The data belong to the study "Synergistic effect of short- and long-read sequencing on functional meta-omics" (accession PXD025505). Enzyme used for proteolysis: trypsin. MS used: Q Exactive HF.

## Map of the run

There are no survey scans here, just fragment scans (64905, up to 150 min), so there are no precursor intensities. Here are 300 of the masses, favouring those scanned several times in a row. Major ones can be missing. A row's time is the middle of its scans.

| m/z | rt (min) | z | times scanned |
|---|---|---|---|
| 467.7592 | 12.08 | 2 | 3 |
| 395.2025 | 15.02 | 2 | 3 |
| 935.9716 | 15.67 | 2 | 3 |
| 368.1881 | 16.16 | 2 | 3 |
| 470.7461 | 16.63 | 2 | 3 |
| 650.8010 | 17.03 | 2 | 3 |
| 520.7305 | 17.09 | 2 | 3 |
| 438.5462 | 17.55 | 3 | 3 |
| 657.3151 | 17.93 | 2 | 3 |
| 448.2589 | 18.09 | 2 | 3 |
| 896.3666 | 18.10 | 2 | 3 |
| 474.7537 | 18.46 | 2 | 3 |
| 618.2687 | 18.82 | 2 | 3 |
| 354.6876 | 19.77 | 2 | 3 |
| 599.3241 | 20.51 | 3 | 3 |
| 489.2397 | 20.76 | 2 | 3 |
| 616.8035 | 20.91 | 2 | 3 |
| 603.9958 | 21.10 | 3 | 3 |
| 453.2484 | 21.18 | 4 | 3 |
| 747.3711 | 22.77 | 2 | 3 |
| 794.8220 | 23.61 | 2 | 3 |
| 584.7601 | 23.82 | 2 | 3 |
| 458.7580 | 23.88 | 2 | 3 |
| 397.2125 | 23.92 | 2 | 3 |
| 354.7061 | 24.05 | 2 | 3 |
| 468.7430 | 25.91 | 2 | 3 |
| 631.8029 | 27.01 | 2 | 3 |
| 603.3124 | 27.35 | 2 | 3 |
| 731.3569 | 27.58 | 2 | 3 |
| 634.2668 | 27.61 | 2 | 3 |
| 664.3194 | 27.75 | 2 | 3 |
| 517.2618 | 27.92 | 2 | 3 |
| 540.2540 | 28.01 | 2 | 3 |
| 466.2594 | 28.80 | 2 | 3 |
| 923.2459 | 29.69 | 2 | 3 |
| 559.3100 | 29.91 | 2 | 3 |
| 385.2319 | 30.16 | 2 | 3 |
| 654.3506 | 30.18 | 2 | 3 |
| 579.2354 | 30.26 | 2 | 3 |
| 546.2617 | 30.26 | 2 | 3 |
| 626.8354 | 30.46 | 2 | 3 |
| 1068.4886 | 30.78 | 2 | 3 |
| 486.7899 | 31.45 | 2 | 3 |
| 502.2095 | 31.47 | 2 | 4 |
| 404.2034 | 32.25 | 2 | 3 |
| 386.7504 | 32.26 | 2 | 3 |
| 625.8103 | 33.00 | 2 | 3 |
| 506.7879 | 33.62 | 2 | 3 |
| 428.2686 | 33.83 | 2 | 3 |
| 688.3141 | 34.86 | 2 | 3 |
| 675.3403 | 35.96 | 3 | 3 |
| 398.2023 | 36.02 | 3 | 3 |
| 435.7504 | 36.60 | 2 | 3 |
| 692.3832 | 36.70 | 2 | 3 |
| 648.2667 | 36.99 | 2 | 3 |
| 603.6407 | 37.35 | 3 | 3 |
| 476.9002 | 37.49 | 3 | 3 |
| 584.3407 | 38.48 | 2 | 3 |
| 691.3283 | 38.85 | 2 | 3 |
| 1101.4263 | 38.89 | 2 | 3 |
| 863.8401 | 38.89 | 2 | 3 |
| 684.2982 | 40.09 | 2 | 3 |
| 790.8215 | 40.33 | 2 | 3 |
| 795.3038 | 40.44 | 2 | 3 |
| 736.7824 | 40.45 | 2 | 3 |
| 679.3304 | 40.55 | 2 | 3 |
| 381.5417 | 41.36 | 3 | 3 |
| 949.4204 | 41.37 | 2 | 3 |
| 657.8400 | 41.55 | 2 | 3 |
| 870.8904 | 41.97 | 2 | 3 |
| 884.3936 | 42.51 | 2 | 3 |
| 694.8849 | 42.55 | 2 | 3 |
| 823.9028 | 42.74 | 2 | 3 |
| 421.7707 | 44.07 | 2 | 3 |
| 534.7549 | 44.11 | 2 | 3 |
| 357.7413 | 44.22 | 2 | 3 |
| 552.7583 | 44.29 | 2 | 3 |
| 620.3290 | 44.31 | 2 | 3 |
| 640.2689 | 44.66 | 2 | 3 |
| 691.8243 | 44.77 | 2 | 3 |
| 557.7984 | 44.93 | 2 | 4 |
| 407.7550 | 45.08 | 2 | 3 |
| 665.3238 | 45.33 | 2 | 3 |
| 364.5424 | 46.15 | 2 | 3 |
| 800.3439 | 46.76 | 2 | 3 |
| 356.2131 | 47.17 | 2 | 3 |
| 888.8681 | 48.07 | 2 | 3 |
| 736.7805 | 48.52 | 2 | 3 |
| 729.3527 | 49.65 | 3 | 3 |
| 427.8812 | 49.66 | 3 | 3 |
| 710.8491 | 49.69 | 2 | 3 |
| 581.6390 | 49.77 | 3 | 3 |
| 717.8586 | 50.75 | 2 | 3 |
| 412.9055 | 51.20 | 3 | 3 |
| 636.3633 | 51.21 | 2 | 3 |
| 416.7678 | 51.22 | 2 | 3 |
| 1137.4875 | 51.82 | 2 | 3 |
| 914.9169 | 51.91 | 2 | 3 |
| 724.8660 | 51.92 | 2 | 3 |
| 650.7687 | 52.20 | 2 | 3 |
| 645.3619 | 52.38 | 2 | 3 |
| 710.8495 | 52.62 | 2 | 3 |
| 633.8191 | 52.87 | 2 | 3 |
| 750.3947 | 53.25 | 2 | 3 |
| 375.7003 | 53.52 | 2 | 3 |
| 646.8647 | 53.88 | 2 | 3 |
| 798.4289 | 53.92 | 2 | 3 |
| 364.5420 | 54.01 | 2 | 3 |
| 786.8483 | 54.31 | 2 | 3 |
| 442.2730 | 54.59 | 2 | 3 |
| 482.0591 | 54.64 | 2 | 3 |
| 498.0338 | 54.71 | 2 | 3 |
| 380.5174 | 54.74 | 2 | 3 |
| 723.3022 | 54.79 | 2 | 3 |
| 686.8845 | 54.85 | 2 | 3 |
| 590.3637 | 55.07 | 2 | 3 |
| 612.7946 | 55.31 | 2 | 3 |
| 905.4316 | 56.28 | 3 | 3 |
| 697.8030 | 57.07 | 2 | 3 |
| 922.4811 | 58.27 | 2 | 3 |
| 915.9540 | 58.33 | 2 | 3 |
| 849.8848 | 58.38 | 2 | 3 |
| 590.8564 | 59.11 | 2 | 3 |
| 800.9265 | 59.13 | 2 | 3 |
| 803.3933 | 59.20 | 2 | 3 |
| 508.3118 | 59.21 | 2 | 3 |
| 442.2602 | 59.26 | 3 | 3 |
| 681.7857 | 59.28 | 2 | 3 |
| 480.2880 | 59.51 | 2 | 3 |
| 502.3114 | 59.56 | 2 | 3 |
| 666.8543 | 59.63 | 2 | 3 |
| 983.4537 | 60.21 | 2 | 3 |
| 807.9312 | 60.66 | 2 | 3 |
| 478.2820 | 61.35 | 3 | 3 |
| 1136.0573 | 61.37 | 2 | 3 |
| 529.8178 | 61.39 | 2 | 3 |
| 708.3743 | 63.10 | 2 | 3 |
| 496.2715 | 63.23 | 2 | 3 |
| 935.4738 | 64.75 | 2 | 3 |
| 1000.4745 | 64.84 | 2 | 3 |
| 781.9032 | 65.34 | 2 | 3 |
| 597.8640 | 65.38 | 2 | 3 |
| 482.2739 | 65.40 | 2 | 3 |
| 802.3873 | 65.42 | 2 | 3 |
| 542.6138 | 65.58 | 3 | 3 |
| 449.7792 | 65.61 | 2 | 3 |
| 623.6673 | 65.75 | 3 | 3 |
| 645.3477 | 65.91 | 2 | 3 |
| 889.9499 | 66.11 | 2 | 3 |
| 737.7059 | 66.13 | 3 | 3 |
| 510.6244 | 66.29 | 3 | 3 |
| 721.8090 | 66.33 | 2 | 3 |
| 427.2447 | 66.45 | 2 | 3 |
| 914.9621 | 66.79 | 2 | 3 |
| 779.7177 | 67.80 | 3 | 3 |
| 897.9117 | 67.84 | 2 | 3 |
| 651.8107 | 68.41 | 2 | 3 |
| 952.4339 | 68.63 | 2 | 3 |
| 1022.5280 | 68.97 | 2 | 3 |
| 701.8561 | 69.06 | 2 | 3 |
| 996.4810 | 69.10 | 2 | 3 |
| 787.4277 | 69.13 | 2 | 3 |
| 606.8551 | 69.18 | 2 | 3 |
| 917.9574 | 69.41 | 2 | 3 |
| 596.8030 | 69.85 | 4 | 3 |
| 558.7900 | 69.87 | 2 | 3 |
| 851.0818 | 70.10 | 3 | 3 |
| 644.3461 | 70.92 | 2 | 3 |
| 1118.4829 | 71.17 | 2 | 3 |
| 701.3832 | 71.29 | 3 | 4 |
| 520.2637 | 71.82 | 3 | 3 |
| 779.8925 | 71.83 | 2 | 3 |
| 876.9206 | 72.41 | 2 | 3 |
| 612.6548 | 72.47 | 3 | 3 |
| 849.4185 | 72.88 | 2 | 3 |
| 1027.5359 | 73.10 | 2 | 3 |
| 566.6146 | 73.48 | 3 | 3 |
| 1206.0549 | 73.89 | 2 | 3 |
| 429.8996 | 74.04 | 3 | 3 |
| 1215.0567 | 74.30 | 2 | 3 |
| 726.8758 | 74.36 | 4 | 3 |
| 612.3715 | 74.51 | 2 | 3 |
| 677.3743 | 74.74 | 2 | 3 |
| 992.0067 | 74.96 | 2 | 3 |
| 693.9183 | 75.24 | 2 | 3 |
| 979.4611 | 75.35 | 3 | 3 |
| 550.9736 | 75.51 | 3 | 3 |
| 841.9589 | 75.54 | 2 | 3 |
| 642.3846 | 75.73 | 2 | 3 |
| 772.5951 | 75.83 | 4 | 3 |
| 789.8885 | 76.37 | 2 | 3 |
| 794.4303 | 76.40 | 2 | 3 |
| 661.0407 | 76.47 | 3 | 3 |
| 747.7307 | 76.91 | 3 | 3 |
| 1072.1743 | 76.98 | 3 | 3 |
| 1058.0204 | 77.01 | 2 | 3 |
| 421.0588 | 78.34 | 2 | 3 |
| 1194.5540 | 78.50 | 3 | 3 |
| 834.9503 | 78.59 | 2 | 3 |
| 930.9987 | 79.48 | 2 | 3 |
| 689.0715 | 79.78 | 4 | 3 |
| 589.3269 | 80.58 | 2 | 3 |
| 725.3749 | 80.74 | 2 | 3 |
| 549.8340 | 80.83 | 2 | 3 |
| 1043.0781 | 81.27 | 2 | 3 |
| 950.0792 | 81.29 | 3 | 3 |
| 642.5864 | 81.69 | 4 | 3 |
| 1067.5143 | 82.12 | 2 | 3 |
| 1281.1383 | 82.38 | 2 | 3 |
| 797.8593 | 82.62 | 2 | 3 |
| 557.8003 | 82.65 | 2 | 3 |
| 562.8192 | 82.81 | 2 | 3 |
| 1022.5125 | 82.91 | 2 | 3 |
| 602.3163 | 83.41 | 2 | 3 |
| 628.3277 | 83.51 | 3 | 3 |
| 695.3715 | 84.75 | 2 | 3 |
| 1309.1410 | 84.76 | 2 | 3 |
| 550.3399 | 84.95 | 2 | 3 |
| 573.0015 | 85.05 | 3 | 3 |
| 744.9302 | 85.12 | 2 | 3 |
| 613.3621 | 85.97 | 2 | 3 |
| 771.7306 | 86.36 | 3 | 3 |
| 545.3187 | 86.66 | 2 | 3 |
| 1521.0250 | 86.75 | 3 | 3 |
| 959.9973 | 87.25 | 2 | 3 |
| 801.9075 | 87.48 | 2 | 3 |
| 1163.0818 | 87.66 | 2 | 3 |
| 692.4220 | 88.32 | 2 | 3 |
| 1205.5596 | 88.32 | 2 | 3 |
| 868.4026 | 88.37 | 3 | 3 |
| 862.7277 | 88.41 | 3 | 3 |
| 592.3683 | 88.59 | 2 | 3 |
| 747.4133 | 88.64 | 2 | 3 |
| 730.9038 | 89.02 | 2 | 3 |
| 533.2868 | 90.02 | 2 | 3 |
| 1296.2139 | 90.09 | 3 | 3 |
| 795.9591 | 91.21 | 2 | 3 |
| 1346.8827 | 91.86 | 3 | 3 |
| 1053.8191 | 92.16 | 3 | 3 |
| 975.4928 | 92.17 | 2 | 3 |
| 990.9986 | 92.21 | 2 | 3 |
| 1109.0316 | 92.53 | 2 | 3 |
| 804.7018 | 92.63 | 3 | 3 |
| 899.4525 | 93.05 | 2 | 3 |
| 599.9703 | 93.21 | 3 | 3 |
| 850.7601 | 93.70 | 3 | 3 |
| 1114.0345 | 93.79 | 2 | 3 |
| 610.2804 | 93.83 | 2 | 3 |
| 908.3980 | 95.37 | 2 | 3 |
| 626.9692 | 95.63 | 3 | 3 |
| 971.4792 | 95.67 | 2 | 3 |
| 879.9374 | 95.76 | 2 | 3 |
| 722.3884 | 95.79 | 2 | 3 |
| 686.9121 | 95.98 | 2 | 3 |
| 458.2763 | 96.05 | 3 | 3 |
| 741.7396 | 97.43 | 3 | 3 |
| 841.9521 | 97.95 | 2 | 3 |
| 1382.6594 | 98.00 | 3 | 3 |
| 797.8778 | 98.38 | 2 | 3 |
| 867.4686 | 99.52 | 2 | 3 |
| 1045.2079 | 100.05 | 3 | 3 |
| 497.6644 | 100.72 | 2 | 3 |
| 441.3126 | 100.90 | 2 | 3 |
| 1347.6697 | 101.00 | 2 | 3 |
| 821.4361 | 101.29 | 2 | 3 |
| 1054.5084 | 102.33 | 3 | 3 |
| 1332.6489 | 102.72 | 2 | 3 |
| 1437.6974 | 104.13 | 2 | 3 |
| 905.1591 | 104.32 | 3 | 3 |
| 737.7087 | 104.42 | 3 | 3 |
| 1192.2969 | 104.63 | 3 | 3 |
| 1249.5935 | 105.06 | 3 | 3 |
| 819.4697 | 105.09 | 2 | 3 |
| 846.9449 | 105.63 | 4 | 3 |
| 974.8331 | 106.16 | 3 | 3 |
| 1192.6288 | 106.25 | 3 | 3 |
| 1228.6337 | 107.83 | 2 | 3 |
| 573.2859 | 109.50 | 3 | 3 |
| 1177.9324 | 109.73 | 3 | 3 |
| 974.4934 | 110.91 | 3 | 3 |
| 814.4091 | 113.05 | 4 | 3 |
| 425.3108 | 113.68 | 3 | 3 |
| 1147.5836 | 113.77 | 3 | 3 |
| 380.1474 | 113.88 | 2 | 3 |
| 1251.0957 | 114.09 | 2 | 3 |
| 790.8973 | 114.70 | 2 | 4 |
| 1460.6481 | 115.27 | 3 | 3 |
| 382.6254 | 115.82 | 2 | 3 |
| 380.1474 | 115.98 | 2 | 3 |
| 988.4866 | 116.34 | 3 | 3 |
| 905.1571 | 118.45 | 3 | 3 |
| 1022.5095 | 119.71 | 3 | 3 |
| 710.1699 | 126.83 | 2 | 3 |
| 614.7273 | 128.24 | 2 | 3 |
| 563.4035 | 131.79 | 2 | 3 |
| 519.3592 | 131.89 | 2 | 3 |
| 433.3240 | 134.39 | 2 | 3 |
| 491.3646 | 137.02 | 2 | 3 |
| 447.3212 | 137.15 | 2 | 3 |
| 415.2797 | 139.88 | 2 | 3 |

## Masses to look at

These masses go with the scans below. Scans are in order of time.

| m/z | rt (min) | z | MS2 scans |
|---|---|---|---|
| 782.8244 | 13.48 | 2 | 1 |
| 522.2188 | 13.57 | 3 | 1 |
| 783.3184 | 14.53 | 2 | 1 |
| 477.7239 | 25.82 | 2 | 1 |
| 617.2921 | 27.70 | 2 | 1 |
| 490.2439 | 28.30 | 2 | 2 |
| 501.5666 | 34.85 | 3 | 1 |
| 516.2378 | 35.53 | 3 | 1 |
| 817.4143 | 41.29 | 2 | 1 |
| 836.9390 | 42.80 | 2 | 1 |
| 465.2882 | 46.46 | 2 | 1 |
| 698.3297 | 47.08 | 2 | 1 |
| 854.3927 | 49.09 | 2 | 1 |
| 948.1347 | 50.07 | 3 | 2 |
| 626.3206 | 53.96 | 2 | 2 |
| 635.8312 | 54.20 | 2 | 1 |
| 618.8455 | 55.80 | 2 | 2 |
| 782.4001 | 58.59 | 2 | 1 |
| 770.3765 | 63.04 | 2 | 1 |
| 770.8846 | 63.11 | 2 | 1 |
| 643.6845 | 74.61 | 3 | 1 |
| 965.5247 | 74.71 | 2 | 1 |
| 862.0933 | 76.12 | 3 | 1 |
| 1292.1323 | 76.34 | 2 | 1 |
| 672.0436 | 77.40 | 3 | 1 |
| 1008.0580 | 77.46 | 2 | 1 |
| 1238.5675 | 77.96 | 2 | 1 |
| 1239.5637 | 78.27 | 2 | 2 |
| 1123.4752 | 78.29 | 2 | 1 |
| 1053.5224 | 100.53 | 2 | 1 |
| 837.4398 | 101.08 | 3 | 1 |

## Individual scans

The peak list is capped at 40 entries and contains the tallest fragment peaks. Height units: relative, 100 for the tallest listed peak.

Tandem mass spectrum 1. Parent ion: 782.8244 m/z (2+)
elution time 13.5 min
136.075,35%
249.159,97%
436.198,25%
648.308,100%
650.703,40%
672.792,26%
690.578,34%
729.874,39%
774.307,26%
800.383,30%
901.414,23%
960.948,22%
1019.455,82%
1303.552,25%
Assigned peaks:
ion	m/z
y3	436.198
y6	800.383
y7	901.414
y11	1303.552
parent-NH3^2	774.307
Candidate peptides:
  C(cam)TC(cam)NGATHQVTC(cam)R (90%)

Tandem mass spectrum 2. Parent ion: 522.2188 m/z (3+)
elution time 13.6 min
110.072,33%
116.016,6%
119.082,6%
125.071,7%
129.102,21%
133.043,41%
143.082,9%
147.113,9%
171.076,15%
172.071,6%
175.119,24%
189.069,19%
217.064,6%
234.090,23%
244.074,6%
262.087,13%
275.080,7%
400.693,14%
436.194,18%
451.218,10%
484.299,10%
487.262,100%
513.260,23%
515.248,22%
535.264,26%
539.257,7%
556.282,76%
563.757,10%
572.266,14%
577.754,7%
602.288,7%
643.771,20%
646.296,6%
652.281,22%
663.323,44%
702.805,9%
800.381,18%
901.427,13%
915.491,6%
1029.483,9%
Same neutral mass as scan 1, in a different charge state and at about the same time. Recurring here: that scan's y3, y6 and y7.
Assigned peaks:
ion	m/z
y1	175.119
y3	436.194
y4	535.264
y5	663.323
y6	800.381
y6^2	400.693
y7	901.427
y7^2	451.218
y9	1029.483
y9^2	515.248
y10^2	572.266
y11^2	652.281
y12^2	702.805
b2	262.087
y5-NH3	646.296
y10-NH3^2	563.757
y11-NH3^2	643.771
b2-H2O	244.074
a1	133.043
a2	234.090
NG internal	172.071
C(cam)N internal	275.080
immonium H	110.072
Candidate peptides:
  C(cam)TC(cam)NGATHQVTC(cam)R (99%)

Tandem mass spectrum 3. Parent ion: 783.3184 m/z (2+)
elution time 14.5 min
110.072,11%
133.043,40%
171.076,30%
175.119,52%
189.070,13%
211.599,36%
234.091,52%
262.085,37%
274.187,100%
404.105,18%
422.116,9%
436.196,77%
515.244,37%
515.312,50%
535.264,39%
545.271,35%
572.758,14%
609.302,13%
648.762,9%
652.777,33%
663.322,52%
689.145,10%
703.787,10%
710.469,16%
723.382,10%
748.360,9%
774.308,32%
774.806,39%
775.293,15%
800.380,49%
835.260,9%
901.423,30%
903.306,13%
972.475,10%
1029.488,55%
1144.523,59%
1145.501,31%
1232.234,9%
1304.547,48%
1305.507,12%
Compared with scan 2, the neutral mass is about 0.99 Da heavier. The peaks in common include scan 2's y1, y3, y4, y5, y6, y7, y9 and y9^2. Moved by the same mass, divided by the ion's charge: that scan's y10^2 to 572.758, y11^2 to 652.777.
Assigned peaks:
ion	m/z
y1	175.119
y3	436.196
y4	535.264
y5	663.322
y6	800.380
y7	901.423
y8	972.475
y9	1029.488
y9^2	515.244
y10	1144.523
y10^2	572.758
y11	1304.547
y11^2	652.777
b2	262.085
b3	422.116
b8	903.306
b3-H2O	404.105
a1	133.043
a2	234.091
parent-H2O^2	774.308
parent-NH3^2	774.806
immonium H	110.072
Candidate peptides:
  C(cam)TC(cam)N(deam)GATHQVTC(cam)R (99%)

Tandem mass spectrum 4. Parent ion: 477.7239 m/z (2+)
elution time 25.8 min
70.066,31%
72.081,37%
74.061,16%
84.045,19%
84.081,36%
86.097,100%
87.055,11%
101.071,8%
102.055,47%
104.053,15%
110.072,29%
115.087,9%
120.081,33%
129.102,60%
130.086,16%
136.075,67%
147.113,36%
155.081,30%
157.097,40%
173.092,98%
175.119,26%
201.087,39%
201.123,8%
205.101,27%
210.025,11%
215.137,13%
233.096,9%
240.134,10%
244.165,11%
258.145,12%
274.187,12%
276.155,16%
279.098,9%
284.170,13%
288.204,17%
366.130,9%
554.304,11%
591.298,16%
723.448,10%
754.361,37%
Assigned peaks:
ion	m/z
y1	147.113
y2	276.155
y5	591.298
y6	754.361
b2	201.087
y1-H2O	129.102
y1-NH3	130.086
y2-H2O	258.145
a2	173.092
SL internal	201.123
YD internal	279.098
YDS internal	366.130
immonium E-H2O	84.045
immonium K-NH3	84.081
immonium L/I	86.097
immonium E	102.055
immonium Y	136.075
Candidate peptides:
  AEYDSLEK (98%)

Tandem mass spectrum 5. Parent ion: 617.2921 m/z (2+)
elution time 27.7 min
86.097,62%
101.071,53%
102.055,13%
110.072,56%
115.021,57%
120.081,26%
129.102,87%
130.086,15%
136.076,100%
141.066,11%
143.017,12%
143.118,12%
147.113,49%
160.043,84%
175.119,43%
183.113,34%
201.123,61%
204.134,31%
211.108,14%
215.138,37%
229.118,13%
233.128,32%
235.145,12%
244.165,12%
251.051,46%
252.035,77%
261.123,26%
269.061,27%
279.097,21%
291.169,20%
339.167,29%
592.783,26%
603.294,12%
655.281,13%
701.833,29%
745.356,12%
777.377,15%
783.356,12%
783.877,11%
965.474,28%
Assigned peaks:
ion	m/z
y1	147.113
y2	204.134
y5	603.294
y7	745.356
b2	229.118
y1-H2O	129.102
y1-NH3	130.086
b2-H2O	211.108
b3-H2O	339.167
a1	102.055
a2	201.123
immonium Q	101.071
immonium H	110.072
immonium F	120.081
Candidate peptides:
  EVQMAAHDFGK as its M+1 isotope (99%)

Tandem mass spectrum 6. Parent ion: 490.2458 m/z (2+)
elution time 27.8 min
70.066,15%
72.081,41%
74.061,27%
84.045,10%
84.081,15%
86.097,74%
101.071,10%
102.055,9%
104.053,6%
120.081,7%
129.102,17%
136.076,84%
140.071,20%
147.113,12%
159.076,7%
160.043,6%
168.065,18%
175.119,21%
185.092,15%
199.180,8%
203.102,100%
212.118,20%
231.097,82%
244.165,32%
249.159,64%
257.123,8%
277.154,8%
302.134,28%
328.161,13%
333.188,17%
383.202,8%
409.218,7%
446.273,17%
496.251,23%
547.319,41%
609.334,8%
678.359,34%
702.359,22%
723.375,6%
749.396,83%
Assigned peaks:
ion	m/z
y1	175.119
y3	333.188
y4	446.273
y5	547.319
y6	678.359
y7	749.396
b2	231.097
b3	302.134
a1	74.061
a2	203.102
GT internal	159.076
immonium E-H2O	84.045
immonium L/I	86.097
immonium E	102.055
immonium M	104.053
Candidate peptides:
  TEAMTLGTR (99%)

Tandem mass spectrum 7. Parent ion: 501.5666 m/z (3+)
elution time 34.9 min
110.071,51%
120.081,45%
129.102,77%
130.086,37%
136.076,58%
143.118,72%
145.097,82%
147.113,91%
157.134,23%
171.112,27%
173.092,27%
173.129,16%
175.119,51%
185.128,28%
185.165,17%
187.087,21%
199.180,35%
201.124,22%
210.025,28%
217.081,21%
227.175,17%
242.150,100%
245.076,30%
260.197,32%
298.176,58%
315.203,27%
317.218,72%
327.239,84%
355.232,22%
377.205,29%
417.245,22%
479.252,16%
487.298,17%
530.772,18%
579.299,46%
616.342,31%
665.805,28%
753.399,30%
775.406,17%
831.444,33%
Assigned peaks:
ion	m/z
y1	175.119
y4	487.298
y5	616.342
y6	753.399
y6^2	377.205
y8^2	479.252
y11^2	665.805
b2	173.092
a2	145.097
immonium H	110.071
immonium F	120.081
Candidate peptides:
  TADEEGFHELAQR (99%)

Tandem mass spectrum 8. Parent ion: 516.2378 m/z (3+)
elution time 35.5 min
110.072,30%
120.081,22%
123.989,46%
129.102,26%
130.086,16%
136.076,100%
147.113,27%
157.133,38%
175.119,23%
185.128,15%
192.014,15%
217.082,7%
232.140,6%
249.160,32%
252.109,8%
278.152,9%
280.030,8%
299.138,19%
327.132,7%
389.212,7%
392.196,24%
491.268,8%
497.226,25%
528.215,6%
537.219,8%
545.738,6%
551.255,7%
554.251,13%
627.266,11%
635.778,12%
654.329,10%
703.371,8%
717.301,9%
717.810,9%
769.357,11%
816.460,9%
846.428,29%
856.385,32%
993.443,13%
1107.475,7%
Assigned peaks:
ion	m/z
y1	147.113
y2	278.152
y4	392.196
y5	491.268
y6	654.329
y7	769.357
y8	856.385
y9	993.443
y9^2	497.226
y10	1107.475
y11^2	635.778
y12^2	717.301
y1-H2O	129.102
y1-NH3	130.086
y10-NH3^2	545.738
y11-NH3^2	627.266
a2	249.160
NH internal	252.109
YY-CO internal	299.138
YY internal	327.132
immonium H	110.072
immonium Y	136.076
Candidate peptides:
  IYYNHSDYVGGMK (99%)

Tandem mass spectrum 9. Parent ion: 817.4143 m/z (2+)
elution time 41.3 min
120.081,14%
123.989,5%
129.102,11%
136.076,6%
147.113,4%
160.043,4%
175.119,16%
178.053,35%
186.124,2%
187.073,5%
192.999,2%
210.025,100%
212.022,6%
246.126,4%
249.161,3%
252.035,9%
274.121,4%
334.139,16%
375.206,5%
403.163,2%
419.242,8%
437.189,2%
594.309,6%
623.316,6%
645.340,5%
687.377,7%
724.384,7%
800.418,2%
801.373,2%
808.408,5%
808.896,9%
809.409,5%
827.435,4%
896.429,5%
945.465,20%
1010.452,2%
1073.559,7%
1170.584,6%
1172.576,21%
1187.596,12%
Assigned peaks:
ion	m/z
y1	175.119
y6	687.377
y8	945.465
y9	1073.559
y10	1187.596
y10^2	594.309
y12^2	724.384
b2	187.073
b3	334.139
y10-NH3	1170.584
b7-NH3	801.373
parent-H2O^2	808.408
parent-NH3^2	808.896
immonium F	120.081
Candidate peptides:
  GEFLNKEEGNEVLR (99%)

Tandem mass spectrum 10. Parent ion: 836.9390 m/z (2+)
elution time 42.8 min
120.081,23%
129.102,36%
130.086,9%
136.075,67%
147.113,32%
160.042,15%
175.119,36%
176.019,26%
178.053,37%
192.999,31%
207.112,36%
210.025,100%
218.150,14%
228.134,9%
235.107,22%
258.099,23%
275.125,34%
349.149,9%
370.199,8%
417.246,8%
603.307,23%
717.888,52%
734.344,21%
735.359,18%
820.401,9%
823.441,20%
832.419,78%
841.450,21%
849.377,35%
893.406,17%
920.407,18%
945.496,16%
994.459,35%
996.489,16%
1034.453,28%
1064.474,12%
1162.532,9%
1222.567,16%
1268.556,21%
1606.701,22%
Assigned peaks:
ion	m/z
y1	147.113
y2	218.150
y6	735.359
y7	832.419
y8	945.496
b8	841.450
y1-H2O	129.102
y1-NH3	130.086
b8-H2O	823.441
immonium Y	136.075
Candidate peptides:
  LYGGVHTLPPYEQAK (90%)

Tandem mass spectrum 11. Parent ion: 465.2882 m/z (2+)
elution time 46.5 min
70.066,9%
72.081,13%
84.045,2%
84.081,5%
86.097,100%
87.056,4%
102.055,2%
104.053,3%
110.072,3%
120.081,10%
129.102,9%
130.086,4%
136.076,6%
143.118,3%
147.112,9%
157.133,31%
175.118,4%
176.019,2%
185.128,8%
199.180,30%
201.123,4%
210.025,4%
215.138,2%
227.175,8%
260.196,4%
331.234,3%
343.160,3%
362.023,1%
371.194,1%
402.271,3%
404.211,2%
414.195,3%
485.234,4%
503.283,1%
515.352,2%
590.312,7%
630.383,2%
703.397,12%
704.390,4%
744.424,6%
Assigned peaks:
ion	m/z
y1	147.112
y4	404.211
y5	503.283
y6	590.312
y7	703.397
b2	227.175
y1-H2O	129.102
y1-NH3	130.086
y2-NH3	201.123
a2	199.180
immonium V	72.081
immonium K-NH3	84.081
immonium L/I	86.097
Candidate peptides:
  LIISVDAAK (99%)
Apparently also in the isolation window: ALNDLAAIK, 2+, precursor 464.78. Ions: b2 185.128, y2 260.196, y3 331.234, y4 402.271, b4 414.195, y5 515.352, y6 630.383, y7 744.424

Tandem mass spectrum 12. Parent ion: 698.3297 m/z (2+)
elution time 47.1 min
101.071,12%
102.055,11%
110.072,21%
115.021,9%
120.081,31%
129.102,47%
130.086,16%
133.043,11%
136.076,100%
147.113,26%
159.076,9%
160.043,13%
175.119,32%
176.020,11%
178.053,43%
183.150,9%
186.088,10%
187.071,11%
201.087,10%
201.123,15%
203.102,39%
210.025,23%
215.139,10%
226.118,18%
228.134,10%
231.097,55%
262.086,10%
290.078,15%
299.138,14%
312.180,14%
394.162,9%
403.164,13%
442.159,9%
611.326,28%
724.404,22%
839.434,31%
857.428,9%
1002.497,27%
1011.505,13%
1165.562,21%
Assigned peaks:
ion	m/z
y1	175.119
y2	312.180
y5	611.326
y6	724.404
y7	839.434
y8	1002.497
y9	1165.562
b2	231.097
b3	394.162
a2	203.102
YYD internal	442.159
immonium E	102.055
immonium H	110.072
immonium Y	136.076
Candidate peptides:
  TEYYDLGLEHR (99%)

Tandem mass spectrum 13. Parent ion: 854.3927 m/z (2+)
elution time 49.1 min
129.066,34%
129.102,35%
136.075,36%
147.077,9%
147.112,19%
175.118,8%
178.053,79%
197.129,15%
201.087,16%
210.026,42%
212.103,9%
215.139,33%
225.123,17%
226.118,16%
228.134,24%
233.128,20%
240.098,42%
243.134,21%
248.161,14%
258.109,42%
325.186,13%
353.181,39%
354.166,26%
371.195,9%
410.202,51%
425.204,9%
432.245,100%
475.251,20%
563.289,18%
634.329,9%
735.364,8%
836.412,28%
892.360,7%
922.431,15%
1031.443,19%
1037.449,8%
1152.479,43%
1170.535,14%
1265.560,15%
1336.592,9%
Assigned peaks:
ion	m/z
y1	147.112
y5	475.251
y9	922.431
y10	1037.449
y11	1152.479
y12	1265.560
y13	1336.592
b2	243.134
y1-H2O	129.102
b2-H2O	225.123
b3-H2O	354.166
b4-H2O	425.204
a2	215.139
GEA-H2O internal	240.098
GEA internal	258.109
Candidate peptides:
  ELEALDDSC(cam)TVGEAAK (99%)

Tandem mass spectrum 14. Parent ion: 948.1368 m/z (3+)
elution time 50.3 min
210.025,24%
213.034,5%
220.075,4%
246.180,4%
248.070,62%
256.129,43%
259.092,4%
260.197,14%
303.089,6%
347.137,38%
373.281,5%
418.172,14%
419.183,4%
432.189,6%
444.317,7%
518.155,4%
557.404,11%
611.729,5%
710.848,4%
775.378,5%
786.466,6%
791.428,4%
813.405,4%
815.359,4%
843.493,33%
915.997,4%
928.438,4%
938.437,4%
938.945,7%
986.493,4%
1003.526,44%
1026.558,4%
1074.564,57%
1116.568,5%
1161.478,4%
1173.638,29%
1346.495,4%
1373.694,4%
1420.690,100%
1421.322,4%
Assigned peaks:
ion	m/z
y2	260.197
y3	373.281
y4	444.317
y5	557.404
y7	786.466
y8	843.493
y9	1003.526
y10	1074.564
y11	1173.638
y13	1420.690
y13^2	710.848
y16^2	938.945
y9-NH3	986.493
SC(cam)-CO internal	220.075
SC(cam) internal	248.070
SC(cam)V internal	347.137
SC(cam)VA internal	418.172
Candidate peptides:
  SGDLFVHPLWNRSC(cam)VAC(cam)GNDIALIK (90%)

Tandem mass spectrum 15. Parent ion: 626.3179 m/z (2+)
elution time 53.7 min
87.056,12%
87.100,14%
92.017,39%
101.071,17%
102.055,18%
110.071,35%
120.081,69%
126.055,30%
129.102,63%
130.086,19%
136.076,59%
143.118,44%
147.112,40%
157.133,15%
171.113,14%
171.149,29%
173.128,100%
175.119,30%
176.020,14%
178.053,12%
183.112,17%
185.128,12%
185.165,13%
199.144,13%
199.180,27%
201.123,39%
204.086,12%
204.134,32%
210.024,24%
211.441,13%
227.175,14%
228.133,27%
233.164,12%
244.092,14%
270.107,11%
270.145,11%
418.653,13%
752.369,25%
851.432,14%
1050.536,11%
Assigned peaks: none
Candidate peptides: unassigned

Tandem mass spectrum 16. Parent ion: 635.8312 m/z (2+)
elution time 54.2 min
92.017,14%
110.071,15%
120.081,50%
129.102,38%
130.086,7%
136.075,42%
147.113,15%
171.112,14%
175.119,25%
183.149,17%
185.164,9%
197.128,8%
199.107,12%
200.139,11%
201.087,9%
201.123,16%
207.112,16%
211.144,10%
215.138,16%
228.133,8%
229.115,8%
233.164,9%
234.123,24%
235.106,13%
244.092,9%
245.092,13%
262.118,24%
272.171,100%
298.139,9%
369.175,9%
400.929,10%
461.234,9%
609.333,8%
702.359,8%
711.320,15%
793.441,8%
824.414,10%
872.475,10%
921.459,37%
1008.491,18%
Assigned peaks:
ion	m/z
y1	175.119
y2	272.171
y6	702.359
b2	199.107
a2	171.112
PAE internal	298.139
PAEA internal	369.175
Candidate peptides:
  TPAEAVAMIDPR (90%)

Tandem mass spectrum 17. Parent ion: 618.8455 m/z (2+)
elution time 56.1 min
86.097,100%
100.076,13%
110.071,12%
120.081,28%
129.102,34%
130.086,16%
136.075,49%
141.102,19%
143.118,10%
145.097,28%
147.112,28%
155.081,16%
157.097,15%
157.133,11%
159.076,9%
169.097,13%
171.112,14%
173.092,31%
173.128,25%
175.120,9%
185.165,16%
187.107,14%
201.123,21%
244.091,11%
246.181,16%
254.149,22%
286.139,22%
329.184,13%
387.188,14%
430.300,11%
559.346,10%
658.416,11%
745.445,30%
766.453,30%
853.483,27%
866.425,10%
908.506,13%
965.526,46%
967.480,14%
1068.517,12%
Assigned peaks:
ion	m/z
y1	147.112
y2	246.181
y4	430.300
y5	559.346
y6	658.416
y7	745.445
y8	908.506
y9	965.526
b2	173.092
b4	329.184
y1-H2O	129.102
y1-NH3	130.086
b2-H2O	155.081
b3-H2O	254.149
a2	145.097
VG internal	157.097
SV-H2O internal	169.097
TV-CO internal	173.128
SV internal	187.107
TV internal	201.123
SVEA internal	387.188
immonium L/I	86.097
immonium Y	136.075
Candidate peptides:
  ATVGYSVEAIVK (99%)

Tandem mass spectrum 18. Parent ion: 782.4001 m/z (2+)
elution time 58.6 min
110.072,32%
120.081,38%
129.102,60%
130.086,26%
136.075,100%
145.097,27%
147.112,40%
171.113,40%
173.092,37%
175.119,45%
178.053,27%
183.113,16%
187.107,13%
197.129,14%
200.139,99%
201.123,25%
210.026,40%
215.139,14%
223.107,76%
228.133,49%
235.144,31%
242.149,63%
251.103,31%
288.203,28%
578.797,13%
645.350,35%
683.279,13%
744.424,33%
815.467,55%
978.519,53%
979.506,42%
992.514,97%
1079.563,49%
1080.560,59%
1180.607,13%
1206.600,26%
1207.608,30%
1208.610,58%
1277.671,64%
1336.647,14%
Assigned peaks:
ion	m/z
y1	175.119
y2	288.203
y5	645.350
y6	744.424
y7	815.467
y8	978.519
y9	1079.563
y10	1180.607
y11	1277.671
b2	173.092
a2	145.097
immonium Y	136.075
y9 13C	1080.560
Candidate peptides:
  TANPTTYAVVEEIR (90%)

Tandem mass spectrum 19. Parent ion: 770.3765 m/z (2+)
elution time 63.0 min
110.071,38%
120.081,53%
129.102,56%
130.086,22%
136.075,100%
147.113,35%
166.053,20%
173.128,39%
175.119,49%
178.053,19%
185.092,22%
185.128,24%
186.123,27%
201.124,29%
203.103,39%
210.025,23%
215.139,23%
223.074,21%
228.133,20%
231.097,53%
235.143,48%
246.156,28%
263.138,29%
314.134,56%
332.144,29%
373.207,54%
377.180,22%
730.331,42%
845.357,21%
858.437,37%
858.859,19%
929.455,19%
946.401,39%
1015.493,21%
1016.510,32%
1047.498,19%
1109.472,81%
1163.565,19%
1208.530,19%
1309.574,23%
Assigned peaks:
ion	m/z
y1	147.113
y3	373.207
y8	858.437
y10	1016.510
y11	1163.565
b2	263.138
b3	377.180
y1-H2O	129.102
y1-NH3	130.086
a2	235.143
immonium F	120.081
immonium Y	136.075
Candidate peptides:
  VYNFSAGPSMLPEK (90%)

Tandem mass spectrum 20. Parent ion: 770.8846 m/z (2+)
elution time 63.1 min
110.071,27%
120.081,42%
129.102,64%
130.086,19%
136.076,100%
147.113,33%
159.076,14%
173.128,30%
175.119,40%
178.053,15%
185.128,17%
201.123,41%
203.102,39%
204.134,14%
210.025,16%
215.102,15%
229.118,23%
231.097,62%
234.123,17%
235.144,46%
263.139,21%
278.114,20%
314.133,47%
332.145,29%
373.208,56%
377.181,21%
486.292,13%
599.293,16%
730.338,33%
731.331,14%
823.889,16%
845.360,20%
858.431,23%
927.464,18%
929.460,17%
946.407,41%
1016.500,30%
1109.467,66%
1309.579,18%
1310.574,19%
Assigned peaks:
ion	m/z
y1	147.113
y3	373.208
y4	486.292
y8	858.431
y10	1016.500
b2	263.139
b3	377.181
y1-H2O	129.102
y1-NH3	130.086
a2	235.144
immonium F	120.081
immonium Y	136.076
Candidate peptides:
  VYNFSAGPSMLPEK as its M+1 isotope (99%)

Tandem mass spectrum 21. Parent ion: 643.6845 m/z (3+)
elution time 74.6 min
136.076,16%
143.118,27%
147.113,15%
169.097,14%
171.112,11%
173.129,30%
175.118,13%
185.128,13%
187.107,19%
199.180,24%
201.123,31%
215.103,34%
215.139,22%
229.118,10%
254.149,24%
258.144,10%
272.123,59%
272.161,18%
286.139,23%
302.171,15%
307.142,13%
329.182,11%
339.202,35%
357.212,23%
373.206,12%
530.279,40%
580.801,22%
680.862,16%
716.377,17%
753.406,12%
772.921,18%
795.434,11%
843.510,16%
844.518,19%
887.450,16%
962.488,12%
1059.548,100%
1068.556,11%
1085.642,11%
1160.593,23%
Assigned peaks:
ion	m/z
y1	147.113
y2	307.142
y8	962.488
y9	1059.548
y9^2	530.279
y10	1160.593
y10^2	580.801
y12^2	680.862
y13^2	716.377
y14^2	772.921
b2	215.103
b3	272.123
a2	187.107
GI-CO internal	143.118
GI internal	171.112
SI-CO internal	173.129
LA internal	185.128
SI internal	201.123
IT internal	215.139
DL internal	229.118
LAS-H2O internal	254.149
KE internal	258.144
LAS internal	272.161
DGI internal	286.139
SIT internal	302.171
ASIT internal	373.206
Candidate peptides:
  VDGILASITPGLKEDLC(cam)K (99%)

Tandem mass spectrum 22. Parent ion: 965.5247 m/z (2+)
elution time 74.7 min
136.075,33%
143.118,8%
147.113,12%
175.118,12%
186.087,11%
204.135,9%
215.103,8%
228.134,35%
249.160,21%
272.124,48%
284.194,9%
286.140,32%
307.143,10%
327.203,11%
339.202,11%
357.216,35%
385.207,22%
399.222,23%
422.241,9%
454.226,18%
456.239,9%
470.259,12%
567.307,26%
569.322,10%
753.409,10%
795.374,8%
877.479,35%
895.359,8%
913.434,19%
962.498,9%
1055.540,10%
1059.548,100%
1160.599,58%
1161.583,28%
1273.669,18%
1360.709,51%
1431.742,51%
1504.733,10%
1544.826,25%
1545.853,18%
Assigned peaks:
ion	m/z
y1	147.113
y2	307.143
y8	962.498
y9	1059.548
y10	1160.599
y11	1273.669
y12	1360.709
y13	1431.742
y14	1544.826
b2	215.103
b3	272.124
b4	385.207
b6	569.322
a4	357.216
GIL internal	284.194
DGI internal	286.140
DGIL internal	399.222
Candidate peptides:
  VDGILASITPGLKEDLC(cam)K as its M+1 isotope (99%)

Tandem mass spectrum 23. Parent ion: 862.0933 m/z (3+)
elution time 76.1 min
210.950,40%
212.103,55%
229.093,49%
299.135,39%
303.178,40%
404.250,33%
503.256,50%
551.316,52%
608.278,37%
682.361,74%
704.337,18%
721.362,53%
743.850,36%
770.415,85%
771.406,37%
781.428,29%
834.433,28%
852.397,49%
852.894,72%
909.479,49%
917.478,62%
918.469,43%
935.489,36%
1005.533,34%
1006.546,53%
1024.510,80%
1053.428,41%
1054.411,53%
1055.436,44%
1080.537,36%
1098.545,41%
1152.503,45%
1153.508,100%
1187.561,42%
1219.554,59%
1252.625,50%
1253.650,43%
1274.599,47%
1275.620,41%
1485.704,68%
Assigned peaks:
ion	m/z
y4	404.250
y5	551.316
y6	682.361
y7	781.428
y8	909.479
y9	1024.510
y10	1187.561
y11	1274.599
y13	1485.704
b5	608.278
b6	721.362
b7	834.433
b8	935.489
b9	1098.545
b6-NH3	704.337
b8-H2O	917.478
b8-NH3	918.469
b9-H2O	1080.537
PN internal	212.103
PNS internal	299.135
Candidate peptides:
  LNHNELLTYPNSYDQVMFGTVK as its M+1 isotope (98%)

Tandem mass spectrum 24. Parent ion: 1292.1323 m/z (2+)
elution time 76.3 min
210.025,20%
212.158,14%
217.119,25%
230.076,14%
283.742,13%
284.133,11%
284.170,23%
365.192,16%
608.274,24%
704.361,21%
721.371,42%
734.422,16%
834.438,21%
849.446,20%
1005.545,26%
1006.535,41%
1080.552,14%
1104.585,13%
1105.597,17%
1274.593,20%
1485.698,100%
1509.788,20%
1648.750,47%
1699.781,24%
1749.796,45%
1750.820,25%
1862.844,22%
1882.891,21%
Assigned peaks:
ion	m/z
y11	1274.593
y13	1485.698
y14	1648.750
y15	1749.796
b3	365.192
b5	608.274
b6	721.371
b7	834.438
b9-H2O	1080.552
Candidate peptides:
  LNHNELLTYPNSYDQVMFGTVK (90%)

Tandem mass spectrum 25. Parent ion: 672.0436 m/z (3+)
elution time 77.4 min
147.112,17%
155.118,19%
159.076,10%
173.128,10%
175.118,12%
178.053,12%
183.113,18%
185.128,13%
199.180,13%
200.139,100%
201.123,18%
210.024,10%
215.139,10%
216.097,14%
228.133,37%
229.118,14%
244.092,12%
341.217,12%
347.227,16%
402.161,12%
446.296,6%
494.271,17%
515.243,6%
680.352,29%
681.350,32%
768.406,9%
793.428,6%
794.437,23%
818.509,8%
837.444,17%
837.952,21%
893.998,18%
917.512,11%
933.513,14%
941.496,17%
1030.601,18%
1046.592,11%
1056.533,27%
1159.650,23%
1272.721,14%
Assigned peaks:
ion	m/z
y1	147.112
y3	347.227
y4	446.296
y8	917.512
y9	1030.601
y10	1159.650
y11	1272.721
y15^2	837.444
y16^2	893.998
b2	228.133
b3	341.217
y4-NH3^2	215.139
a2	200.139
AS internal	159.076
SI-CO internal	173.128
SI-H2O internal	183.113
SI internal	201.123
SQ internal	216.097
ID internal	229.118
DASQ internal	402.161
y15^2 13C	837.952
Candidate peptides:
  NLIDASQLELEDKVVSIK (99%)

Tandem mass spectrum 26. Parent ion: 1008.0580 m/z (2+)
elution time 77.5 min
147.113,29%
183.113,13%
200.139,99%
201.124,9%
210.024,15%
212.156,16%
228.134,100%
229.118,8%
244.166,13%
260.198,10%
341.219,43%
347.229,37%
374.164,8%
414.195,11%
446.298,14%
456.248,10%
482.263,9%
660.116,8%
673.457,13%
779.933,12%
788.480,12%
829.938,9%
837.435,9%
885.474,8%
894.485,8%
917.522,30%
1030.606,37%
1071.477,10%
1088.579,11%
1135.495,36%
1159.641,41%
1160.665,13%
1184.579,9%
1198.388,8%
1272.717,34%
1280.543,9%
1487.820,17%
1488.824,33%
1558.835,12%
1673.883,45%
Assigned peaks:
ion	m/z
y1	147.113
y2	260.198
y3	347.229
y4	446.298
y6	673.457
y7	788.480
y8	917.522
y9	1030.606
y10	1159.641
y11	1272.717
y13	1487.820
y14	1558.835
y14^2	779.933
y15	1673.883
y15^2	837.435
b2	228.134
b3	341.219
b4	456.248
y16-NH3^2	885.474
a2	200.139
SI-H2O internal	183.113
SI internal	201.124
ID internal	229.118
y13 13C	1488.824
Candidate peptides:
  NLIDASQLELEDKVVSIK as its M+1 isotope (99%)

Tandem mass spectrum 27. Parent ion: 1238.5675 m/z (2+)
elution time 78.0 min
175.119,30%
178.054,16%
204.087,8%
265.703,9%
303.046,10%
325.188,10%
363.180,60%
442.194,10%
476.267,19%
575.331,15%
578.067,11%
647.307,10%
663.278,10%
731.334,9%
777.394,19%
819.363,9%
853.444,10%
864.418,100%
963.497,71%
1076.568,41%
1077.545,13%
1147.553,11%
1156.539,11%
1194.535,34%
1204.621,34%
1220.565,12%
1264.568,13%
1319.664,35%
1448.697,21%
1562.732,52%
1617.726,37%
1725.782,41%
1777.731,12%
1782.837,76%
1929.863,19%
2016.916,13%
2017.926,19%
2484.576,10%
Assigned peaks:
ion	m/z
y1	175.119
y3	363.180
y4	476.267
y5	575.331
y7	777.394
y8	864.418
y9	963.497
y10	1076.568
y11	1204.621
y12	1319.664
y13	1448.697
y14	1562.732
y15	1725.782
y16	1782.837
y17	1929.863
y18	2016.916
y22-NH3^2	1194.535
b5-H2O	442.194
y18 13C	2017.926
Candidate peptides:
  AATSESFGYNEDQIVSSDVIGMR (99%)

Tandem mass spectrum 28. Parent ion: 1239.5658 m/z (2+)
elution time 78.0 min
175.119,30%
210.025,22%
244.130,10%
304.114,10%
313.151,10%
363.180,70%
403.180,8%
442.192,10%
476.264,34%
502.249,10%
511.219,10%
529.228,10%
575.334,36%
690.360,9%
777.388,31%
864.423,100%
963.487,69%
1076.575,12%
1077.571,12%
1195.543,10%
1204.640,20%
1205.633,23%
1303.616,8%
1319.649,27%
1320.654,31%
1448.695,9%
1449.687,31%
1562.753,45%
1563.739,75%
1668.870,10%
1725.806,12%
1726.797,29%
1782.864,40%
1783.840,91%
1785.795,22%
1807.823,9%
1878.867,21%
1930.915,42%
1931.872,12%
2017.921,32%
Assigned peaks:
ion	m/z
y1	175.119
y3	363.180
y4	476.264
y5	575.334
y6	690.360
y7	777.388
y8	864.423
y9	963.487
y10	1076.575
y11	1205.633
y12	1320.654
y13	1449.687
y14	1563.739
y15	1726.797
y16	1783.840
y18	2017.921
b3	244.130
y12-NH3	1303.616
b4-H2O	313.151
b5-H2O	442.192
b6-H2O	529.228
SES internal	304.114
y10 13C	1077.571
Candidate peptides:
  AATSESFGYNEDQ(deam)IVSSDVIGMR as its M+1 isotope (65%)
  AATSESFGYN(deam)EDQIVSSDVIGMR as its M+1 isotope (25%)

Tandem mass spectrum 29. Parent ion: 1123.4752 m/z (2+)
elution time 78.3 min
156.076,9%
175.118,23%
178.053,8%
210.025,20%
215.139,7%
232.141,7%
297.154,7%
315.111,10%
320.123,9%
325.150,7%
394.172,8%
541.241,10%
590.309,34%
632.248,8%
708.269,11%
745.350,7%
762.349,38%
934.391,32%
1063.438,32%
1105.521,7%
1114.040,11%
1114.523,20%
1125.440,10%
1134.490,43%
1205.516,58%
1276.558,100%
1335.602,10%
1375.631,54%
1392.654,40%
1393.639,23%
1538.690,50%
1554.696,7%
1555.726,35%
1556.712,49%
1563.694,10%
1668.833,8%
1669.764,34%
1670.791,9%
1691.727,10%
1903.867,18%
Assigned peaks:
ion	m/z
y1	175.118
y2	232.141
y5	590.309
y7	762.349
y9	934.391
y10	1063.438
y11	1134.490
y12	1205.516
y13	1276.558
y14	1375.631
y15	1538.690
y16	1669.764
b3	320.123
GPC(cam) internal	315.111
Candidate peptides:
  FDGPC(cam)MYVAAAEGDGDMINGR (99%)

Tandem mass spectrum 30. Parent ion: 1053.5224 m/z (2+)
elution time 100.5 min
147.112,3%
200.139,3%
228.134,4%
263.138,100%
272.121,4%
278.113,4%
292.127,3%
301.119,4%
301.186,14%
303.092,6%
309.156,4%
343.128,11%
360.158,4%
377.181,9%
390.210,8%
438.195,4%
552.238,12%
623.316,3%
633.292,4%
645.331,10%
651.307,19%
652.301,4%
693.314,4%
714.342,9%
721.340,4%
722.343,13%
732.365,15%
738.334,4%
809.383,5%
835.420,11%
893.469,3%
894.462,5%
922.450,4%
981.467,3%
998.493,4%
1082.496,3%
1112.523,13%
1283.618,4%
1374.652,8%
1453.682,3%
Assigned peaks:
ion	m/z
y2	263.138
y3	377.181
y12	1374.652
b7	645.331
b8	732.365
b13	1283.618
b15	1453.682
y3-NH3	360.158
VQ-CO internal	200.139
VQ internal	228.134
YN internal	278.113
PPN internal	309.156
PPNE internal	438.195
PPNEN internal	552.238
PPNENV internal	651.307
Candidate peptides:
  GFGGVQVSPPNENVAIYNPF (90%)

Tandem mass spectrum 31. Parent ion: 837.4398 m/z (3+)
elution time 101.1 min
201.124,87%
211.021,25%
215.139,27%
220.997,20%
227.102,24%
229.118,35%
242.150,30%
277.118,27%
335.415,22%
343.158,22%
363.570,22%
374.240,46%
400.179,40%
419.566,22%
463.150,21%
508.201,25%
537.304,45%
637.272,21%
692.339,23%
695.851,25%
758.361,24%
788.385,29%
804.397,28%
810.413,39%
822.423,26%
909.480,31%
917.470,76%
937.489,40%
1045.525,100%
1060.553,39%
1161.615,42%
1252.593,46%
Assigned peaks:
ion	m/z
y3	374.240
y4	537.304
y8	937.489
y11	1252.593
b2	277.118
b7	804.397
b8	917.470
b9	1045.525
y14-NH3^2	788.385
Candidate peptides:
  FEGNKDLIQIVGEEVDSVYLNK as its M+1 isotope (90%)

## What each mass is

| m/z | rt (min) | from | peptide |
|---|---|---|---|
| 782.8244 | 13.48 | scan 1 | C(cam)TC(cam)NGATHQVTC(cam)R |
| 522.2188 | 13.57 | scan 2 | C(cam)TC(cam)NGATHQVTC(cam)R |
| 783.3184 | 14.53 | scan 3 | C(cam)TC(cam)N(deam)GATHQVTC(cam)R |
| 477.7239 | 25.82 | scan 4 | AEYDSLEK |
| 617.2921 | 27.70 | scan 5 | EVQMAAHDFGK as its M+1 isotope |
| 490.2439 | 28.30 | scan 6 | TEAMTLGTR |
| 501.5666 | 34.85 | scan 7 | TADEEGFHELAQR |
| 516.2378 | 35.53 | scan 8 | IYYNHSDYVGGMK |
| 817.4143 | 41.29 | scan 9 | GEFLNKEEGNEVLR |
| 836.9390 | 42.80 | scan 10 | LYGGVHTLPPYEQAK |
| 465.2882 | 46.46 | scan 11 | LIISVDAAK |
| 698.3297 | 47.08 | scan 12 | TEYYDLGLEHR |
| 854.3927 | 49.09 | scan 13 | ELEALDDSC(cam)TVGEAAK |
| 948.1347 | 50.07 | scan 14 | SGDLFVHPLWNRSC(cam)VAC(cam)GNDIALIK |
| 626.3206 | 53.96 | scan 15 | unassigned |
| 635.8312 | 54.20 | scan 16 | TPAEAVAMIDPR |
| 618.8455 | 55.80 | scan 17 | ATVGYSVEAIVK |
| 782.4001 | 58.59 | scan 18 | TANPTTYAVVEEIR |
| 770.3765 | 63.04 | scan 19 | VYNFSAGPSMLPEK |
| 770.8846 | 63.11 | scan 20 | VYNFSAGPSMLPEK as its M+1 isotope |
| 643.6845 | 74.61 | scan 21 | VDGILASITPGLKEDLC(cam)K |
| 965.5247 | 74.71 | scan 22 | VDGILASITPGLKEDLC(cam)K as its M+1 isotope |
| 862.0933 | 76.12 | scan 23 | LNHNELLTYPNSYDQVMFGTVK as its M+1 isotope |
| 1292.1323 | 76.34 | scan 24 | LNHNELLTYPNSYDQVMFGTVK |
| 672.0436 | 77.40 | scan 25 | NLIDASQLELEDKVVSIK |
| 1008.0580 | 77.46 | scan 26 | NLIDASQLELEDKVVSIK as its M+1 isotope |
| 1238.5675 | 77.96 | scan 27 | AATSESFGYNEDQIVSSDVIGMR |
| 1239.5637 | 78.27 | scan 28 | AATSESFGYNEDQ(deam)IVSSDVIGMR as its M+1 isotope (uncertain) |
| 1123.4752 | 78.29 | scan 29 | FDGPC(cam)MYVAAAEGDGDMINGR |
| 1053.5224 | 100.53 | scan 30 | GFGGVQVSPPNENVAIYNPF |
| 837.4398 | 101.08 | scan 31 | FEGNKDLIQIVGEEVDSVYLNK as its M+1 isotope |